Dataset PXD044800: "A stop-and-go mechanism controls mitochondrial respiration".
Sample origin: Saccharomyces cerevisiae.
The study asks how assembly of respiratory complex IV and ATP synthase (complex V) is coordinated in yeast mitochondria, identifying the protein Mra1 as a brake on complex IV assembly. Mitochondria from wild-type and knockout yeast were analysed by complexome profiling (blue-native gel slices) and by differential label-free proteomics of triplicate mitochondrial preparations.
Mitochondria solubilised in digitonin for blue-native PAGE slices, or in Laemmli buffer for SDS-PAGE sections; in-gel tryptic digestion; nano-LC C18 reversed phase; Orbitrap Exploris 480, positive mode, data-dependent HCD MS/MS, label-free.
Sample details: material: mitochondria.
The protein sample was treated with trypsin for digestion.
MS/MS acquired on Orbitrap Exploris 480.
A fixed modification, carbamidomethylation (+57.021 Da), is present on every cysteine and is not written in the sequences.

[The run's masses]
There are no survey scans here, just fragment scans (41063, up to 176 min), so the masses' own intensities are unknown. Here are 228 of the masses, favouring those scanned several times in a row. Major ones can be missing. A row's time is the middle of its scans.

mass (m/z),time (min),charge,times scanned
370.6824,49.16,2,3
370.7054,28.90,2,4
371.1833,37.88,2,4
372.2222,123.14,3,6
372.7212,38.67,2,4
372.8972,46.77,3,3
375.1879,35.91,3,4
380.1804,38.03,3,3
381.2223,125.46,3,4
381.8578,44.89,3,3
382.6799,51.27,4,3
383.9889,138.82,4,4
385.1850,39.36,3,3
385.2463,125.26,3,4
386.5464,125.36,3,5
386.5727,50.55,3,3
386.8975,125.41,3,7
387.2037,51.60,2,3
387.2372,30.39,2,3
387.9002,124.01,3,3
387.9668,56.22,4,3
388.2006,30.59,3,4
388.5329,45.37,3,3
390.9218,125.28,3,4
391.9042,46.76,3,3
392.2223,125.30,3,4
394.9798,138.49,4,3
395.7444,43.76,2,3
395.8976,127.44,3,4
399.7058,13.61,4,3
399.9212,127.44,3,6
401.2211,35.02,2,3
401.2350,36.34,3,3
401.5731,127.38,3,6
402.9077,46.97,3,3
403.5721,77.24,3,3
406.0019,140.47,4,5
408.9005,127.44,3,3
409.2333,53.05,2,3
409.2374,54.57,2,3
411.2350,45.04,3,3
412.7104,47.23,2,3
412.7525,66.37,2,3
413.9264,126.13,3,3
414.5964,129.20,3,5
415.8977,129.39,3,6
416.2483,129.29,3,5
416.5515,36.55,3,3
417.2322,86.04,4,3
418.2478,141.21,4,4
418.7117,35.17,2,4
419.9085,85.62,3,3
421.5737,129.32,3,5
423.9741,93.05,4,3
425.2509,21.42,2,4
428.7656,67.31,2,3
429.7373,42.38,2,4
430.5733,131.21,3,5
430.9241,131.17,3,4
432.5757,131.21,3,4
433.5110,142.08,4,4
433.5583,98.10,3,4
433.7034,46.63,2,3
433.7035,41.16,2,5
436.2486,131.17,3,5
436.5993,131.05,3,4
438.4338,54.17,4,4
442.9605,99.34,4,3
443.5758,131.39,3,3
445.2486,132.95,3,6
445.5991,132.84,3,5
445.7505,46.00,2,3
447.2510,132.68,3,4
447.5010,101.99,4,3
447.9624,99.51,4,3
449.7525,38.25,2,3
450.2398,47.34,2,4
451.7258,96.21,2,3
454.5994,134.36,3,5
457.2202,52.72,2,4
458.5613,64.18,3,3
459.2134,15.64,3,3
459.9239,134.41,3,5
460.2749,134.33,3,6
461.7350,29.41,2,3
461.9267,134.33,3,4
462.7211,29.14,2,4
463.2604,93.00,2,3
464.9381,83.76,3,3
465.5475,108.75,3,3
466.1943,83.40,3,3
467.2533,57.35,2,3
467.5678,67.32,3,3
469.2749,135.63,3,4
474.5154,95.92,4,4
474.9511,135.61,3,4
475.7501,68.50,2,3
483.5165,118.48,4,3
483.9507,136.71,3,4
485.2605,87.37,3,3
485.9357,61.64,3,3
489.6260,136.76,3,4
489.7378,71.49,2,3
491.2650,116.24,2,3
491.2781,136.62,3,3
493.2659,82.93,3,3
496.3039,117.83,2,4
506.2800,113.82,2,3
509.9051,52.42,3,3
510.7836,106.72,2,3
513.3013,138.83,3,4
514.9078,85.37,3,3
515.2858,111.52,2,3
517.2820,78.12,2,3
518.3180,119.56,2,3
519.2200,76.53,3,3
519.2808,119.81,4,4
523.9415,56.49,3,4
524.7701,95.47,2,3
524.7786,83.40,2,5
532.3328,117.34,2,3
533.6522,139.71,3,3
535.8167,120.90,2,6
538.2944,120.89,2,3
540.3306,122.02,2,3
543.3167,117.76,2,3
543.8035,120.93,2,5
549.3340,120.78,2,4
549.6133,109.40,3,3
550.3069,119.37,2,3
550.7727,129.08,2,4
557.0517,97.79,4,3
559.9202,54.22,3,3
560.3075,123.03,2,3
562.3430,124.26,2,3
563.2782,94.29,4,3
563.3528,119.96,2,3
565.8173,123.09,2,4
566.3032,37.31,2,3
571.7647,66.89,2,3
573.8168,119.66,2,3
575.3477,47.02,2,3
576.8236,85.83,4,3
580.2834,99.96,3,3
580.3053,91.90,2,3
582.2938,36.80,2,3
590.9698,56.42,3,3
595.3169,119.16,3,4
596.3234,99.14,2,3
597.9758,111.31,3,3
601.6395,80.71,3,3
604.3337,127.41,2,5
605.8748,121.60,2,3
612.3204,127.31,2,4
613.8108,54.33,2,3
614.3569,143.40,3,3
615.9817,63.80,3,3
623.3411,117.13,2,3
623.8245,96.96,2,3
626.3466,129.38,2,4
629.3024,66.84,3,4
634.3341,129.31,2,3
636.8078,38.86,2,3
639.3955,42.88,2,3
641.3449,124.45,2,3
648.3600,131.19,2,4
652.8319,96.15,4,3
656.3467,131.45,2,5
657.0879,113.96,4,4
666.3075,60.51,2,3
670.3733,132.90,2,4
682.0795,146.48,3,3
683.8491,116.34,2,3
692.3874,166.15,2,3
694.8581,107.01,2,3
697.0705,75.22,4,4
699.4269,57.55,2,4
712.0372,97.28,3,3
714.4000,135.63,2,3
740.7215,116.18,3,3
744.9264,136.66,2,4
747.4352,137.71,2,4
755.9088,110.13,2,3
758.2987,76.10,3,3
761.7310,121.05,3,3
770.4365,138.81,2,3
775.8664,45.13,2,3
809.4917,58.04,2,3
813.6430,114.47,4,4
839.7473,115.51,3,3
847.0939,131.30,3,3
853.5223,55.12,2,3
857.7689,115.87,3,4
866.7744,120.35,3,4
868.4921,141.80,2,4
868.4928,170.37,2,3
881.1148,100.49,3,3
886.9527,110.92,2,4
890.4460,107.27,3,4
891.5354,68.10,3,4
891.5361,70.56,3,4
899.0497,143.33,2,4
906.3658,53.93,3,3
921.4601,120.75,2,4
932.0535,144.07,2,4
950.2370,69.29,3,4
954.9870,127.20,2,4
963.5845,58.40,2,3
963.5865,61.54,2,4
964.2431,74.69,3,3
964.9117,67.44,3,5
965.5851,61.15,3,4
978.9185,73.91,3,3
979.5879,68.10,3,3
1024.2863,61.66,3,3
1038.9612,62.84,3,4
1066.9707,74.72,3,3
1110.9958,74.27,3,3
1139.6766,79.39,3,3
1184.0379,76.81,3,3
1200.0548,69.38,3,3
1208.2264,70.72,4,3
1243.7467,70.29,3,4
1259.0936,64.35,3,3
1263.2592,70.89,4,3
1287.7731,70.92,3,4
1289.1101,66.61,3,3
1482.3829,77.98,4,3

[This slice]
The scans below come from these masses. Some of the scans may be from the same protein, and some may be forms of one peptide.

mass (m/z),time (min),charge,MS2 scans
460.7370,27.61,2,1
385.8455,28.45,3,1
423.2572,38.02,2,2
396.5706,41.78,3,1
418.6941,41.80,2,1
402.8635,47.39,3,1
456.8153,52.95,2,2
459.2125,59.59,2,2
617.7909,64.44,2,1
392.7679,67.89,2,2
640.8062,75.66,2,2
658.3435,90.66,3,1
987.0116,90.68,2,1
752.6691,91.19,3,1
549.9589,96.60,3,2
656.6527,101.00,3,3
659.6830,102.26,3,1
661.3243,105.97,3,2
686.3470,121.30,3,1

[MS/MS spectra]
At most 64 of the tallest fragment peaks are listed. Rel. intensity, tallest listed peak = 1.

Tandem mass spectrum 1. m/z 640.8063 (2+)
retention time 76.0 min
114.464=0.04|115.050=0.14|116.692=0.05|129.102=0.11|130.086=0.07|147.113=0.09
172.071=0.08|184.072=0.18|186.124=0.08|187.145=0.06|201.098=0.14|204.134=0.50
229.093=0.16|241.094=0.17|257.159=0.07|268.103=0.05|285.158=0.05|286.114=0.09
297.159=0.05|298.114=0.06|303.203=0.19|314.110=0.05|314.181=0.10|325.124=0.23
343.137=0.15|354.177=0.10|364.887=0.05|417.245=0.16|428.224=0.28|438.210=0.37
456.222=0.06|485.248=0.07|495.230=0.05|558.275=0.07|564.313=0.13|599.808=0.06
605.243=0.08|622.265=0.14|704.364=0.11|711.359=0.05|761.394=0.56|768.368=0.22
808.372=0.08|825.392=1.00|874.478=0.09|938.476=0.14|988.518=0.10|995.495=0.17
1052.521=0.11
Annotated peaks: none made
Assignment: unidentified

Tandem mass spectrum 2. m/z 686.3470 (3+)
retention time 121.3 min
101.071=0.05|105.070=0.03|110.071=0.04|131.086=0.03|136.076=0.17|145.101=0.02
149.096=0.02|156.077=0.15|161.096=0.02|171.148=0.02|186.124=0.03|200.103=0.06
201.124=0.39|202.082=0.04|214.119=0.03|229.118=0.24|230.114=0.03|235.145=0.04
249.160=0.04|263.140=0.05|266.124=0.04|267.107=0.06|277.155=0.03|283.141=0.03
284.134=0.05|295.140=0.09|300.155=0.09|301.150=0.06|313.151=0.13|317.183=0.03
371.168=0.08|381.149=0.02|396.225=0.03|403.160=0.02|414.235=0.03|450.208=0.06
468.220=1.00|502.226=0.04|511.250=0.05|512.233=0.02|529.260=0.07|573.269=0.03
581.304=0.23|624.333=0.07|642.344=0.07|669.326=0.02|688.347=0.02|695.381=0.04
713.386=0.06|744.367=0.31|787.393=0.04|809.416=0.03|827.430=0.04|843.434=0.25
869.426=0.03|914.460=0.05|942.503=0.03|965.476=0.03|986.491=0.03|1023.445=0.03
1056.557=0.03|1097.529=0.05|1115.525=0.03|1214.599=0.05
Annotated peaks: imm Q 101.071, imm H 110.071, imm Y 136.076, y1 156.077, internal NV-CO 186.124, internal AQ 200.103, a2 201.124, internal NS 202.082, internal NV 214.119, b2 229.118, internal QT 230.114, internal VY-CO 235.145, internal YL-CO 249.160, internal VY 263.140, y2-H2O 266.124, y2-NH3 267.107, internal YL 277.155, internal AQT-H2O 283.141, y2 284.134, internal PSQ-H2O 295.140, b3 300.155, internal AQT 301.150, internal PSQ 313.151, y3 371.168, internal IAQT 414.235, y4-H2O 450.208, y4 468.220, b5-H2O 511.250, b5-NH3 512.233, b5 529.260, y5 581.304, b6-H2O 624.333, b6 642.344, b7 713.386, y6 744.367, b8-H2O 809.416, b8 827.430, y7 843.434, b9 914.460, y8 942.503, b11-H2O 1097.529, b11 1115.525, b12 1214.599
Assignment: DIAQTLANSSNVVYLPSQH
Confidence: almost certain, 99%

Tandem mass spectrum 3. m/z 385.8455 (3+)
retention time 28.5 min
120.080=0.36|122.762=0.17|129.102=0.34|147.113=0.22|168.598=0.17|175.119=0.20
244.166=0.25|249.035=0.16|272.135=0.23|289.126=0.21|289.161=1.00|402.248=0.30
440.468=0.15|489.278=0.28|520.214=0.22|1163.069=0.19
Annotated peaks: y1 175.119, b2 272.135, y3 289.161, y4 402.248, y5 489.278, b4 520.214
Assignment: DRM(+15.99)TM(+15.99)SLGGR
Confidence: almost certain, 99%

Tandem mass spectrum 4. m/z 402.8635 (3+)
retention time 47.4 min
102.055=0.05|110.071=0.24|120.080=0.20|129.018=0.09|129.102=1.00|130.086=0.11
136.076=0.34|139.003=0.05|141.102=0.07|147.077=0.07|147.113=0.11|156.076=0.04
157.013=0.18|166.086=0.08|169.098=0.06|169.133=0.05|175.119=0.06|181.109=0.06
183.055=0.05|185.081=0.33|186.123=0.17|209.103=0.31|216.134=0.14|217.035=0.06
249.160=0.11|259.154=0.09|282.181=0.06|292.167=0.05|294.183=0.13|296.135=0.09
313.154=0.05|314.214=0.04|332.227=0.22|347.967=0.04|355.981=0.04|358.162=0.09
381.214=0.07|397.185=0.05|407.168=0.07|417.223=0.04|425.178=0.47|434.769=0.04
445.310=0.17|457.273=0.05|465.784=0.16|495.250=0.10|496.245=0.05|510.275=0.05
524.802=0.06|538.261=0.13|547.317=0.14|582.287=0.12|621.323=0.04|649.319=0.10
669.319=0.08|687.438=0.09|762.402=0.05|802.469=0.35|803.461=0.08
Annotated peaks: imm E 102.055, imm H 110.071, imm F 120.080, y1 166.086, a2 181.109, b2 209.103, y2 294.183, b3 296.135, b6++ 313.154, y3 381.214, precursor-NH3+++ 397.185, b4-H2O 407.168, b4 425.178, y4 495.250, b5 538.261, y5 582.287, y6 669.319
Assignment: HASELSSNSKF
Confidence: almost certain, 99%

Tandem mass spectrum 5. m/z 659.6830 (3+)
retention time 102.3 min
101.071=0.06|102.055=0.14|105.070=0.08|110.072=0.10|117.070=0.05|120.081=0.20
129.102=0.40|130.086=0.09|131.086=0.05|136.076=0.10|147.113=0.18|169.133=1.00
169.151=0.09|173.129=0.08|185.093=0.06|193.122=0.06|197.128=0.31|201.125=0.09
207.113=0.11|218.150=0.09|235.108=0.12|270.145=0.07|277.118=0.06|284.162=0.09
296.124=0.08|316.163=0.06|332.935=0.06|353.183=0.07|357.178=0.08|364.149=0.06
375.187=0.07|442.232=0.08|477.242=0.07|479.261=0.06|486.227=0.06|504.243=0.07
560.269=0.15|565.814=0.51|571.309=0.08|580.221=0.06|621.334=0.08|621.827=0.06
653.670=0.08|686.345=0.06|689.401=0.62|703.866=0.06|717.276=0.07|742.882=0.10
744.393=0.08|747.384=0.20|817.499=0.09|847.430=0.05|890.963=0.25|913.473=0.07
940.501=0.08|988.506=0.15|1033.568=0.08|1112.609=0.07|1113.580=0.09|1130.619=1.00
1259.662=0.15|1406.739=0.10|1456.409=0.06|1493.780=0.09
Annotated peaks: imm E 102.055, imm F 120.081, y1-H2O 129.102, y1-NH3 130.086, y1 147.113, a2 169.133, internal PS 185.093, b2 197.128, y2-NH3 201.125, internal SF-CO 207.113, y2 218.150, internal SF 235.108, internal FE 277.118, b3 284.162, b4-H2O 353.183, internal SFE 364.149, internal SSLS 375.187, internal PSEK 442.232, y4 479.261, y10++ 565.814, b6 571.309, y11-H2O++ 621.334, y11-NH3++ 621.827, precursor-H2O+++ 653.670, y6 689.401, y12++ 703.866, y13++ 747.384, y7 817.499, b8 847.430, y16++ 890.963, y17++ 940.501, y9 1033.568, y10-H2O 1112.609, y10-NH3 1113.580, y10 1130.619, y11 1259.662, y12 1406.739, y13 1493.780
Assignment: PVSSLSFEPSEKPIFNAK
Confidence: almost certain, 99%

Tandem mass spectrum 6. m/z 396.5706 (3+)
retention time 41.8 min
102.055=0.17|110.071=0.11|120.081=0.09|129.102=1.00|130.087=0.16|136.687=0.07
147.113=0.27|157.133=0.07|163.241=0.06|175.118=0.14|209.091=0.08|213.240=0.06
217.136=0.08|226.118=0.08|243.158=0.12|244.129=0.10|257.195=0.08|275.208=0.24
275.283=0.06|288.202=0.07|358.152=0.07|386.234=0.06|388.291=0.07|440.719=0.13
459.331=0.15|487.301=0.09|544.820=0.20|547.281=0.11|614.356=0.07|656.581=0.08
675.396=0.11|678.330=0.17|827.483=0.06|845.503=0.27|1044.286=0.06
Annotated peaks: imm E 102.055, y1-H2O 129.102, y1-NH3 130.087, y1 147.113, y2-H2O 257.195, y2 275.208, y7-NH3++ 386.234, y3 388.291, y4 459.331, y9++ 487.301, y10++ 544.820, y6 675.396, y8-H2O 827.483, y8 845.503
Assignment: VDKGLSEAIKK
Confidence: almost certain, 99%

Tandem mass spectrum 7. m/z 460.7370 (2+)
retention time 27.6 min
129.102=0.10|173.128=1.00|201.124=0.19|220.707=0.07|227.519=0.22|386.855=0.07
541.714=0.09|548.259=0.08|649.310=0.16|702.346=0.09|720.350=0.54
Annotated peaks: y1-H2O 129.102, a2 173.128, b2 201.124, y5 548.259, y6 649.310, y7-H2O 702.346, y7 720.350
Assignment: SIATNT(+27.99)GTK
Confidence: less likely, 15%
Alternatives: SIATNTGT(+27.99)K (less likely, 15%)
The doubt is over which residue is modified.

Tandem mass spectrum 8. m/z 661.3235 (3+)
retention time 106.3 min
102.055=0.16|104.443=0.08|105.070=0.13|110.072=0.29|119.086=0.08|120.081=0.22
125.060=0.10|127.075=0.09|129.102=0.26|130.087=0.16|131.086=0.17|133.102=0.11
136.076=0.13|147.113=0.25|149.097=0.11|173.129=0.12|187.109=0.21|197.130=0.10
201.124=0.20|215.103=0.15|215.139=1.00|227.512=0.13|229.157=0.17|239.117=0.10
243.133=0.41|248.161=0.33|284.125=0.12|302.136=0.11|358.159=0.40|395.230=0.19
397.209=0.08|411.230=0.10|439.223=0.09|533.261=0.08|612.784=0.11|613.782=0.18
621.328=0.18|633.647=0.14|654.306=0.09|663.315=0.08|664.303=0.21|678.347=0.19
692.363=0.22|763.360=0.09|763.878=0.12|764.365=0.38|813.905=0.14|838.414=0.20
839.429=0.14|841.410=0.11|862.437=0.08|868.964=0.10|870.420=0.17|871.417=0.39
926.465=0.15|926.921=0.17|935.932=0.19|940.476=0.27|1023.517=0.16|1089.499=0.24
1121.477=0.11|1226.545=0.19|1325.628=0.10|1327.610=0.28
Annotated peaks: imm E 102.055, imm H 110.072, imm F 120.081, y1-H2O 129.102, y1-NH3 130.087, y1 147.113, a2 215.139, b2 243.133, y2 248.161, internal DVS-H2O 284.125, internal DVS 302.136, b3 358.159, y3 395.230, b4-H2O 439.223, y10++ 612.784, y11-H2O++ 654.306, y11++ 663.315, y6 692.363, y13++ 763.360, y7 839.429, y15++ 870.420, y8 940.476, y9-CH4SO 1023.517, y11 1325.628
Assignment: LEDVSITHM(+15.99)TFGPE(+14.02)FTK
Confidence: less likely, 35%

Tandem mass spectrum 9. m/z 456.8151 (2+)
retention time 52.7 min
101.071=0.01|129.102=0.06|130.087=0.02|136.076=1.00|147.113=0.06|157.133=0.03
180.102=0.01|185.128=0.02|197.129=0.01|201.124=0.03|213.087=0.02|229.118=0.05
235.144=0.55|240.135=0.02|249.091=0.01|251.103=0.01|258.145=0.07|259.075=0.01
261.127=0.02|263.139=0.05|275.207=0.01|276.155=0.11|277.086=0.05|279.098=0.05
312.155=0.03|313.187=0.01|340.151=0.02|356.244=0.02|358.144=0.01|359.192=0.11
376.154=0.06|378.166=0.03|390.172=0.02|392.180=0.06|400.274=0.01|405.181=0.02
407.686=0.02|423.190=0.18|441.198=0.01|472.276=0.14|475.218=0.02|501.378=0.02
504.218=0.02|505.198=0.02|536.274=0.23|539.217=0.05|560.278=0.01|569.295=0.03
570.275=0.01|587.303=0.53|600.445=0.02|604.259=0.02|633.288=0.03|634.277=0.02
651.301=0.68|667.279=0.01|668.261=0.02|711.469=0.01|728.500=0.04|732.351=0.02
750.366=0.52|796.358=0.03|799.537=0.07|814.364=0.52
Annotated peaks: imm Q 101.071, y1-H2O 129.102, y1-NH3 130.087, y1 147.113, a2 157.133, b2 185.128, y2 275.207, b3 313.187, y6-NH3++ 356.244, y7++ 400.274, y4 501.378, y5 600.445, y6-NH3 711.469, y6 728.500, y7 799.537
Assignment: IAQVLLKK
Confidence: highly likely, 90%
Probable co-eluting peptide: VYDLM(+15.99)EK, 2+, precursor 457.22. Ions: b2 263.139, y2 276.155, b3 378.166, y3 423.190, y4 536.274, y5 651.301, y6 814.364

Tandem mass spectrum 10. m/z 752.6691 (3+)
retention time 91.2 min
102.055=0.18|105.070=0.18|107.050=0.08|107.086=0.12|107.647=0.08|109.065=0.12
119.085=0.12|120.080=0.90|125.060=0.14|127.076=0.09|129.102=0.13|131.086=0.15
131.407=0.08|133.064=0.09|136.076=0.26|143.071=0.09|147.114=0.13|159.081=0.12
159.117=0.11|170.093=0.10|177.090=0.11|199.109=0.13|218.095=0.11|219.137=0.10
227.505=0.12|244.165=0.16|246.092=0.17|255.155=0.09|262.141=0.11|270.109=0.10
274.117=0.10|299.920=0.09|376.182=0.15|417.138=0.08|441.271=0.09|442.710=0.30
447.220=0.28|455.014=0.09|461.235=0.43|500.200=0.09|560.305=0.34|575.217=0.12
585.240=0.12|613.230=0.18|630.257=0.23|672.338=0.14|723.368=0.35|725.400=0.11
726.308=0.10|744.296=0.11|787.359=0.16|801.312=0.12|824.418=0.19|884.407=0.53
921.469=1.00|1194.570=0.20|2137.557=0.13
Annotated peaks: imm E 102.055, imm F 120.080, y1-H2O 129.102, imm Y 136.076, y1 147.114, internal PT 199.109, y2 262.141, b3 270.109, y3 376.182, b4 417.138, y4 447.220, y8++ 461.235, y5 560.305, b6-NH3 613.230, b6 630.257, y6 723.368, b7 744.296, b8 801.312, y7 824.418, y8 921.469, y11 1194.570
Assignment: DGPM(+15.99)NVNGNFGSEPTYLANDK
Confidence: almost certain, 99%

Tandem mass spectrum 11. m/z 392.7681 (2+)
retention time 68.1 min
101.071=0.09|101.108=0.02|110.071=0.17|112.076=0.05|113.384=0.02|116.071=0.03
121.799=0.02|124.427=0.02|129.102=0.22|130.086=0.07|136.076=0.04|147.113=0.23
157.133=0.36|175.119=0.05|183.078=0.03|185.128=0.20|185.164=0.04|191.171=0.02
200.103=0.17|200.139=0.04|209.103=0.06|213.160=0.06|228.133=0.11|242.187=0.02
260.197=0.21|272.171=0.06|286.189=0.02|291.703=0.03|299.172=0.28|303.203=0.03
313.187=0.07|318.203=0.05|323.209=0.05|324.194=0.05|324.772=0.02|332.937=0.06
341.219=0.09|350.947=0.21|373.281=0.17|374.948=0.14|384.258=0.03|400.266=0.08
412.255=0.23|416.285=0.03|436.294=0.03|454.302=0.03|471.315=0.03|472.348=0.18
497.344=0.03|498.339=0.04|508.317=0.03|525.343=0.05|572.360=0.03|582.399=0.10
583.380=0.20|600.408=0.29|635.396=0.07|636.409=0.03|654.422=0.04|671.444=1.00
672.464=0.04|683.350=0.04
Against scan 9, the neutral mass is about 128.09 Da lighter. The peaks in common include that scan's b2, b3 and y1. Shifted by that mass: scan 9's y4 to 373.281 (y3 here), y5 to 472.348 (y4 here), y6 to 600.408 (y5 here), y7 to 671.444 (y6 here).
Annotated peaks: imm Q 101.071, imm K 101.108, y1-H2O 129.102, y1-NH3 130.086, y1 147.113, a2 157.133, b2 185.128, internal VL-CO 185.164, internal AQ 200.103, internal QV-CO 200.139, internal VL 213.160, internal QV 228.133, y2-H2O 242.187, y2 260.197, internal AQV 299.172, b3 313.187, internal QVL 341.219, y3 373.281, precursor-NH3++ 384.258, b4 412.255, internal QVLL 454.302, y4 472.348, a5 497.344, b5-NH3 508.317, b5 525.343, y5-NH3 583.380, y5 600.408, y6-NH3 654.422, y6 671.444
Assignment: IAQVLLK
Confidence: almost certain, 99%

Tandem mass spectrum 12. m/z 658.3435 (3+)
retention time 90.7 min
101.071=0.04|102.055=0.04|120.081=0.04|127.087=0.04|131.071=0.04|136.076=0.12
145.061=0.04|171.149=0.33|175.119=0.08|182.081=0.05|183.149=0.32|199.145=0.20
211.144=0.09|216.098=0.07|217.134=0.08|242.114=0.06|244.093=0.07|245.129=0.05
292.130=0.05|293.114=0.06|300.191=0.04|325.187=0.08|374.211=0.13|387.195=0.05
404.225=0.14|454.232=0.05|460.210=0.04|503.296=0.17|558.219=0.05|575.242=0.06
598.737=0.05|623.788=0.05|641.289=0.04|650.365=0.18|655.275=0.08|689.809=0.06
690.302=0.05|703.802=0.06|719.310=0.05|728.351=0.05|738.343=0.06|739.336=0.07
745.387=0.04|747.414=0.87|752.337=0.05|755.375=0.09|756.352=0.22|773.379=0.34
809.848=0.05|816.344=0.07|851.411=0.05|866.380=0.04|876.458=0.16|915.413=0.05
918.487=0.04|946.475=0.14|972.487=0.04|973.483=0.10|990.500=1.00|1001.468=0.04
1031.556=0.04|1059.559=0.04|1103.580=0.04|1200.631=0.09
Annotated peaks: imm Q 101.071, imm E 102.055, imm F 120.081, a2 171.149, y1 175.119, internal PI-CO 183.149, b2 199.145, internal PI 211.144, internal TN 216.098, internal PF-CO 217.134, internal NE 244.093, internal PF 245.129, b3 300.191, internal NPI 325.187, y6++ 374.211, y3-NH3 387.195, y3 404.225, internal PINE 454.232, y4 503.296, y5 650.365, a8 745.387, y6 747.414, b8-H2O 755.375, b8-NH3 756.352, b8 773.379, y7 876.458, y8-H2O 972.487, y8-NH3 973.483, y8 990.500, y9 1103.580, y10 1200.631
Assignment: VVTNSTGNPINEPFVTQR
Confidence: almost certain, 99%

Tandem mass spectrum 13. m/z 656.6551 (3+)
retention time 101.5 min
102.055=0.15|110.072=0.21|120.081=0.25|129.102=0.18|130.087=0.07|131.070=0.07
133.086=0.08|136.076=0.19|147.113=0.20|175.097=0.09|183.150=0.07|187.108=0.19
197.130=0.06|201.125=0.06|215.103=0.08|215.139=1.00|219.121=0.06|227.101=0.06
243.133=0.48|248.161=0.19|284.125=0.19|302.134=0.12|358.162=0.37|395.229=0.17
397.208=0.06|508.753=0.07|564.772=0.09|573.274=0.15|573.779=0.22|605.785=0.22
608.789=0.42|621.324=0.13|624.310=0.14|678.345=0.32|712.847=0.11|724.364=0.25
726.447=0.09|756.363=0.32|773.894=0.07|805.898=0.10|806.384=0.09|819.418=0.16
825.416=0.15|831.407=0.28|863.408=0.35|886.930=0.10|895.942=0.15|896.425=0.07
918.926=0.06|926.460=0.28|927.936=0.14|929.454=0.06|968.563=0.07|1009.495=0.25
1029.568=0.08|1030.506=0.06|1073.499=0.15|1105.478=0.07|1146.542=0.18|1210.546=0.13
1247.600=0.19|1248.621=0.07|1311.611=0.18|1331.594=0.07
Annotated peaks: imm E 102.055, imm H 110.072, imm F 120.081, y1-H2O 129.102, y1-NH3 130.087, y1 147.113, internal VS 187.108, internal SI 201.125, internal DV 215.103, a2 215.139, internal PE 227.101, b2 243.133, y2 248.161, internal GPE 284.125, internal DVS 302.134, b3 358.162, y3 395.229, y10-CH4SO++ 573.779, y10++ 605.785, y5 621.324, y6 678.345, y12++ 712.847, y13-CH4SO++ 724.364, y13++ 756.363, y14-CH4SO++ 773.894, y14++ 805.898, y7 825.416, y15-CH4SO++ 831.407, y15++ 863.408, y16-H2O++ 918.926, y8 926.460, y16++ 927.936, y9-CH4SO 1009.495, y9 1073.499, y10 1210.546, y11-CH4SO 1247.600, y11 1311.611
Assignment: LEDVSITHM(+15.99)TFGPEFTK
Confidence: almost certain, 99%

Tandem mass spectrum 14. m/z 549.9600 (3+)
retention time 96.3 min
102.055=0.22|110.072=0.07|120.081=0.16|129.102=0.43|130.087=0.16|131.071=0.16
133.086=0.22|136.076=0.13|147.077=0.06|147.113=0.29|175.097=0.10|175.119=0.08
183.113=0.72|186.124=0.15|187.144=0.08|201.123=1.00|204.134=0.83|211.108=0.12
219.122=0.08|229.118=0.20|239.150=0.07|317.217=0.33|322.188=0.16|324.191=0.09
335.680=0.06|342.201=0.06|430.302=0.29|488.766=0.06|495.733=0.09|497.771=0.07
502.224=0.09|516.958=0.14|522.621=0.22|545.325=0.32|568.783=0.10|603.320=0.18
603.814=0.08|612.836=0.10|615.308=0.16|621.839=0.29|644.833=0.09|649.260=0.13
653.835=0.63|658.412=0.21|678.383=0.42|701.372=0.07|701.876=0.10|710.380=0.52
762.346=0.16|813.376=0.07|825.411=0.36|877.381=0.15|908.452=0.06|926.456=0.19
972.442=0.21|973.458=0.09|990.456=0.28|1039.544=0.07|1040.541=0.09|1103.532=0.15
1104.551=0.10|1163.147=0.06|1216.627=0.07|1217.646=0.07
Annotated peaks: a1 102.055, y1-H2O 129.102, y1-NH3 130.087, y1 147.113, y2-H2O 186.124, a2 201.123, y2 204.134, b2-H2O 211.108, b2 229.118, y3 317.217, b3-H2O 324.191, b3 342.201, y4 430.302, b8++ 495.733, internal TRED 502.224, y5 545.325, y10++ 603.320, y11-CH4SO++ 621.839, y11-H2O++ 644.833, y11++ 653.835, y6 658.412, y12-CH4SO++ 678.383, y12-H2O++ 701.372, y12-H2O++ iso1 701.876, y12++ 710.380, b7-H2O 825.411, b8-CH4SO 926.456, b8-H2O 972.442, b8 990.456, b9-CH4SO 1039.544, b9-CH4SO iso1 1040.541, b9 1103.532
Assignment: EVLTREDM(+15.99)IDLLGK
Confidence: almost certain, 99%

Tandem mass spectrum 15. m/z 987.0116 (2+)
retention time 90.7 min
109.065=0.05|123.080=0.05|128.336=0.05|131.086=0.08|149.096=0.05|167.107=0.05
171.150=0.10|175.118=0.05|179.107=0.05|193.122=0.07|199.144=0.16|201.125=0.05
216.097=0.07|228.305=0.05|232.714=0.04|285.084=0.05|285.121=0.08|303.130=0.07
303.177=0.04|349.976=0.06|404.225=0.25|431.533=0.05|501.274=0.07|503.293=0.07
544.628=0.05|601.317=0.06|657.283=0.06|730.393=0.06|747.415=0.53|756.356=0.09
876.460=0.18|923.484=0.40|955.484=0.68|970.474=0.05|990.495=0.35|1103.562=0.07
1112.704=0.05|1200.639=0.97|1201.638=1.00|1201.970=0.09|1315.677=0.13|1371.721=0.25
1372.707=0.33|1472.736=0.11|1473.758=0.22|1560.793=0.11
Same neutral mass as scan 12, in a different charge state and at about the same time. The peaks in common include scan 12's b2, y1, y3, y4, y6, y7, y8 and y10.
Annotated peaks: a2 171.150, y1 175.118, b2 199.144, internal VT 201.125, internal TN 216.097, internal TNS-H2O 285.121, internal TNS 303.130, y2 303.177, y3 404.225, b5 501.274, y4 503.293, y6-NH3 730.393, y6 747.415, b8-NH3 756.356, y7 876.460, y8 990.495, y10 1200.639, y10 iso1 1201.638, y12 1371.721, y13 1472.736
Assignment: VVTNSTGNPINEPFVTQR
Confidence: almost certain, 99%

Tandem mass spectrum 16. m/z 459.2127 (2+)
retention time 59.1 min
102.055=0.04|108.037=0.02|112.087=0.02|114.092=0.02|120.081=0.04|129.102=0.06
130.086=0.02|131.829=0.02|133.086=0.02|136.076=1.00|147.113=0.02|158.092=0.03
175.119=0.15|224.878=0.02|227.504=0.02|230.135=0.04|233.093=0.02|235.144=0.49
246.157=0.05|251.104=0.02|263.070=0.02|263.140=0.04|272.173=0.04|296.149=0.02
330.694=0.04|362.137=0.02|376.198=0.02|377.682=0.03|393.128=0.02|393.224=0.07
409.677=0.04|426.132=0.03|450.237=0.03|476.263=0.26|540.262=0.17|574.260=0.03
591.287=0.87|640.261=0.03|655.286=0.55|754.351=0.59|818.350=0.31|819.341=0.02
Annotated peaks: imm R-NH3 112.087, imm F 120.081, imm Y 136.076, y1-NH3 158.092, y1 175.119, a2 235.144, y2 246.157, internal DM(+15.99) 263.070, b2 263.140, y3-NH3 376.198, y6-CH4SO++ 377.682, y3 393.224, y6++ 409.677, internal YDM(+15.99) 426.132, y4-CH4SO 476.263, y4 540.262, y5-CH4SO 591.287, y5 655.286, y6-CH4SO 754.351, y6 818.350
Assignment: VYDM(+15.99)FAR
Confidence: almost certain, 99%

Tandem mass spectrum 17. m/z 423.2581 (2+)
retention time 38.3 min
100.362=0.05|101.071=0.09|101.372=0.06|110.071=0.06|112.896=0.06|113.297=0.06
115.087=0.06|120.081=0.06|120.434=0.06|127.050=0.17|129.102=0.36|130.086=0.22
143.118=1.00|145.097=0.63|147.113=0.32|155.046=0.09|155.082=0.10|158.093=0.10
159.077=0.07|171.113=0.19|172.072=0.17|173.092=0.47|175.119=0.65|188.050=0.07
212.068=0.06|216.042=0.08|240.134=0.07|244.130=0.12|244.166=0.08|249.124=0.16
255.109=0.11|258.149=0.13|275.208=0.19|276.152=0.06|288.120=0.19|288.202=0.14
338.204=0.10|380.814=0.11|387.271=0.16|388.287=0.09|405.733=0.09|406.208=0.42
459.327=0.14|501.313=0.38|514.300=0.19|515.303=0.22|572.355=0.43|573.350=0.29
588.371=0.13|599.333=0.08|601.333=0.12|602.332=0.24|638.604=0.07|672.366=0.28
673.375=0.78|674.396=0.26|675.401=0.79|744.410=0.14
Compared with scan 6, the neutral mass is about 342.19 Da lighter. The peaks in common include that scan's y1, y2, y3, y4 and y6.
Annotated peaks: y1-H2O 129.102, y1-NH3 130.086, a2 143.118, y1 147.113, b2 171.113, b3-H2O 240.134, b3 258.149, y2 275.208, internal SEA 288.120, y6++ 338.204, y3 388.287, y4 459.327, y5 588.371, y6 675.401
Assignment: GLSEAIKK
Confidence: almost certain, 99%
Probable co-eluting peptide: TAASPIER, 2+, precursor 422.73. Ions: b2 173.092, y1 175.119, b3 244.130, y4 514.300, y5 601.333, y6 672.366

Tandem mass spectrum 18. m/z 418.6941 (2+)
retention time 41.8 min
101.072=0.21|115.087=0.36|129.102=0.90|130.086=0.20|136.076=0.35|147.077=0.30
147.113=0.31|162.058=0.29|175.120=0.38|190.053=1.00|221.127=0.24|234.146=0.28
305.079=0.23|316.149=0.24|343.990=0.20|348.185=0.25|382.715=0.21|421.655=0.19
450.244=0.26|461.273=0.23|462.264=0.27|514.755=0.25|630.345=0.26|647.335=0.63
Annotated peaks: y1-H2O 129.102, y1-NH3 130.086, y1 147.113, a1 162.058, b1 190.053, y2 234.146, b2 305.079, y3 348.185, y4 461.273, y6 647.335
Assignment: (+42.01)-M(+15.99)DALNSK
Confidence: almost certain, 99%

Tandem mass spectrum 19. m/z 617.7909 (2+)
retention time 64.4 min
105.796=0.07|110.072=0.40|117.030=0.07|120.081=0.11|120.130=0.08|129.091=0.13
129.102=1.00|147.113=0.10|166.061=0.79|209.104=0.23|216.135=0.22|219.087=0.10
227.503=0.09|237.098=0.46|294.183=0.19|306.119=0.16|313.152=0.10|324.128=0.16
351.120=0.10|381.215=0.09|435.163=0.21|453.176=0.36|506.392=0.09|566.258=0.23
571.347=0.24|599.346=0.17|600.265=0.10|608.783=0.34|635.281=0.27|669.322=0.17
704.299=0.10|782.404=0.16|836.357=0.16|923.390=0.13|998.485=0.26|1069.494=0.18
Relative to scan 4, this peptide measures about 28.00 Da heavier. The peaks in common include that scan's y2, y3 and y6. Shifted by that mass: scan 4's b2 to 237.098, b3 to 324.128, b4 to 453.176, b5 to 566.258.
Annotated peaks: imm H 110.072, imm F 120.081, b1 166.061, a2 209.104, internal SK 216.135, b2-H2O 219.087, b2 237.098, y2 294.183, b3-H2O 306.119, b3 324.128, y3 381.215, b4-H2O 435.163, b4 453.176, b5 566.258, precursor-H2O++ 608.783, b6-H2O 635.281, y6 669.322, y7 782.404, b8-H2O 836.357, b9-H2O 923.390, y9 998.485, b10 1069.494
Assignment: (+27.99)-HASELSSNSKF
Confidence: highly likely, 90%

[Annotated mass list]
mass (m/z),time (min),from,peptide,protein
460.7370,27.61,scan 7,SIATNT(+27.99)GTK (only a guess),"PHB1, if the peptide is right"
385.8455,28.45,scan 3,DRM(+15.99)TM(+15.99)SLGGR,YTA12
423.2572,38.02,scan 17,GLSEAIKK,CTA1
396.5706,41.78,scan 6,VDKGLSEAIKK,CTA1
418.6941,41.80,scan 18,(+42.01)-M(+15.99)DALNSK,TIM9
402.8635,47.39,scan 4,HASELSSNSKF,CTA1
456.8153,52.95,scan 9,IAQVLLKK,YTA12
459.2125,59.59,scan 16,VYDM(+15.99)FAR,CTA1
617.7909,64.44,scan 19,(+27.99)-HASELSSNSKF,CTA1
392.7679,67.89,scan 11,IAQVLLK,YTA12
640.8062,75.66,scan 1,unassigned,-
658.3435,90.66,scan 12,VVTNSTGNPINEPFVTQR,CTA1
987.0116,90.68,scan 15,VVTNSTGNPINEPFVTQR,CTA1
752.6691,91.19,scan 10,DGPM(+15.99)NVNGNFGSEPTYLANDK,CTA1
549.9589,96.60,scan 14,EVLTREDM(+15.99)IDLLGK,YTA12
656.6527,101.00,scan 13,LEDVSITHM(+15.99)TFGPEFTK,PHB1
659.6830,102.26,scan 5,PVSSLSFEPSEKPIFNAK,ATP3
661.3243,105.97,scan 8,LEDVSITHM(+15.99)TFGPE(+14.02)FTK (only a guess),"PHB1, if the peptide is right"
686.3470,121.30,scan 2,DIAQTLANSSNVVYLPSQH,PHB1

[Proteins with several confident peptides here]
- Scans 2 and 13: 2 peptides of Prohibitin-1 (PHB1, P40961). These scans cover residues 167-183 and 248-266 of its 287 residues. Scans 7 and 8 may belong here too.
- Scans 3, 9, 11 and 14: 4 peptides of Mitochondrial inner membrane m-AAA protease component YTA12 (YTA12, P40341). These scans cover residues 663-672 and 764-785 of its 825 residues.
- Scans 4, 6, 10, 12, 15, 16, 17 and 19: 6 peptides of Peroxisomal catalase A (CTA1, P15202). These scans cover residues 21-38, 387-407, 482-499 and 505-515 of its 515 residues.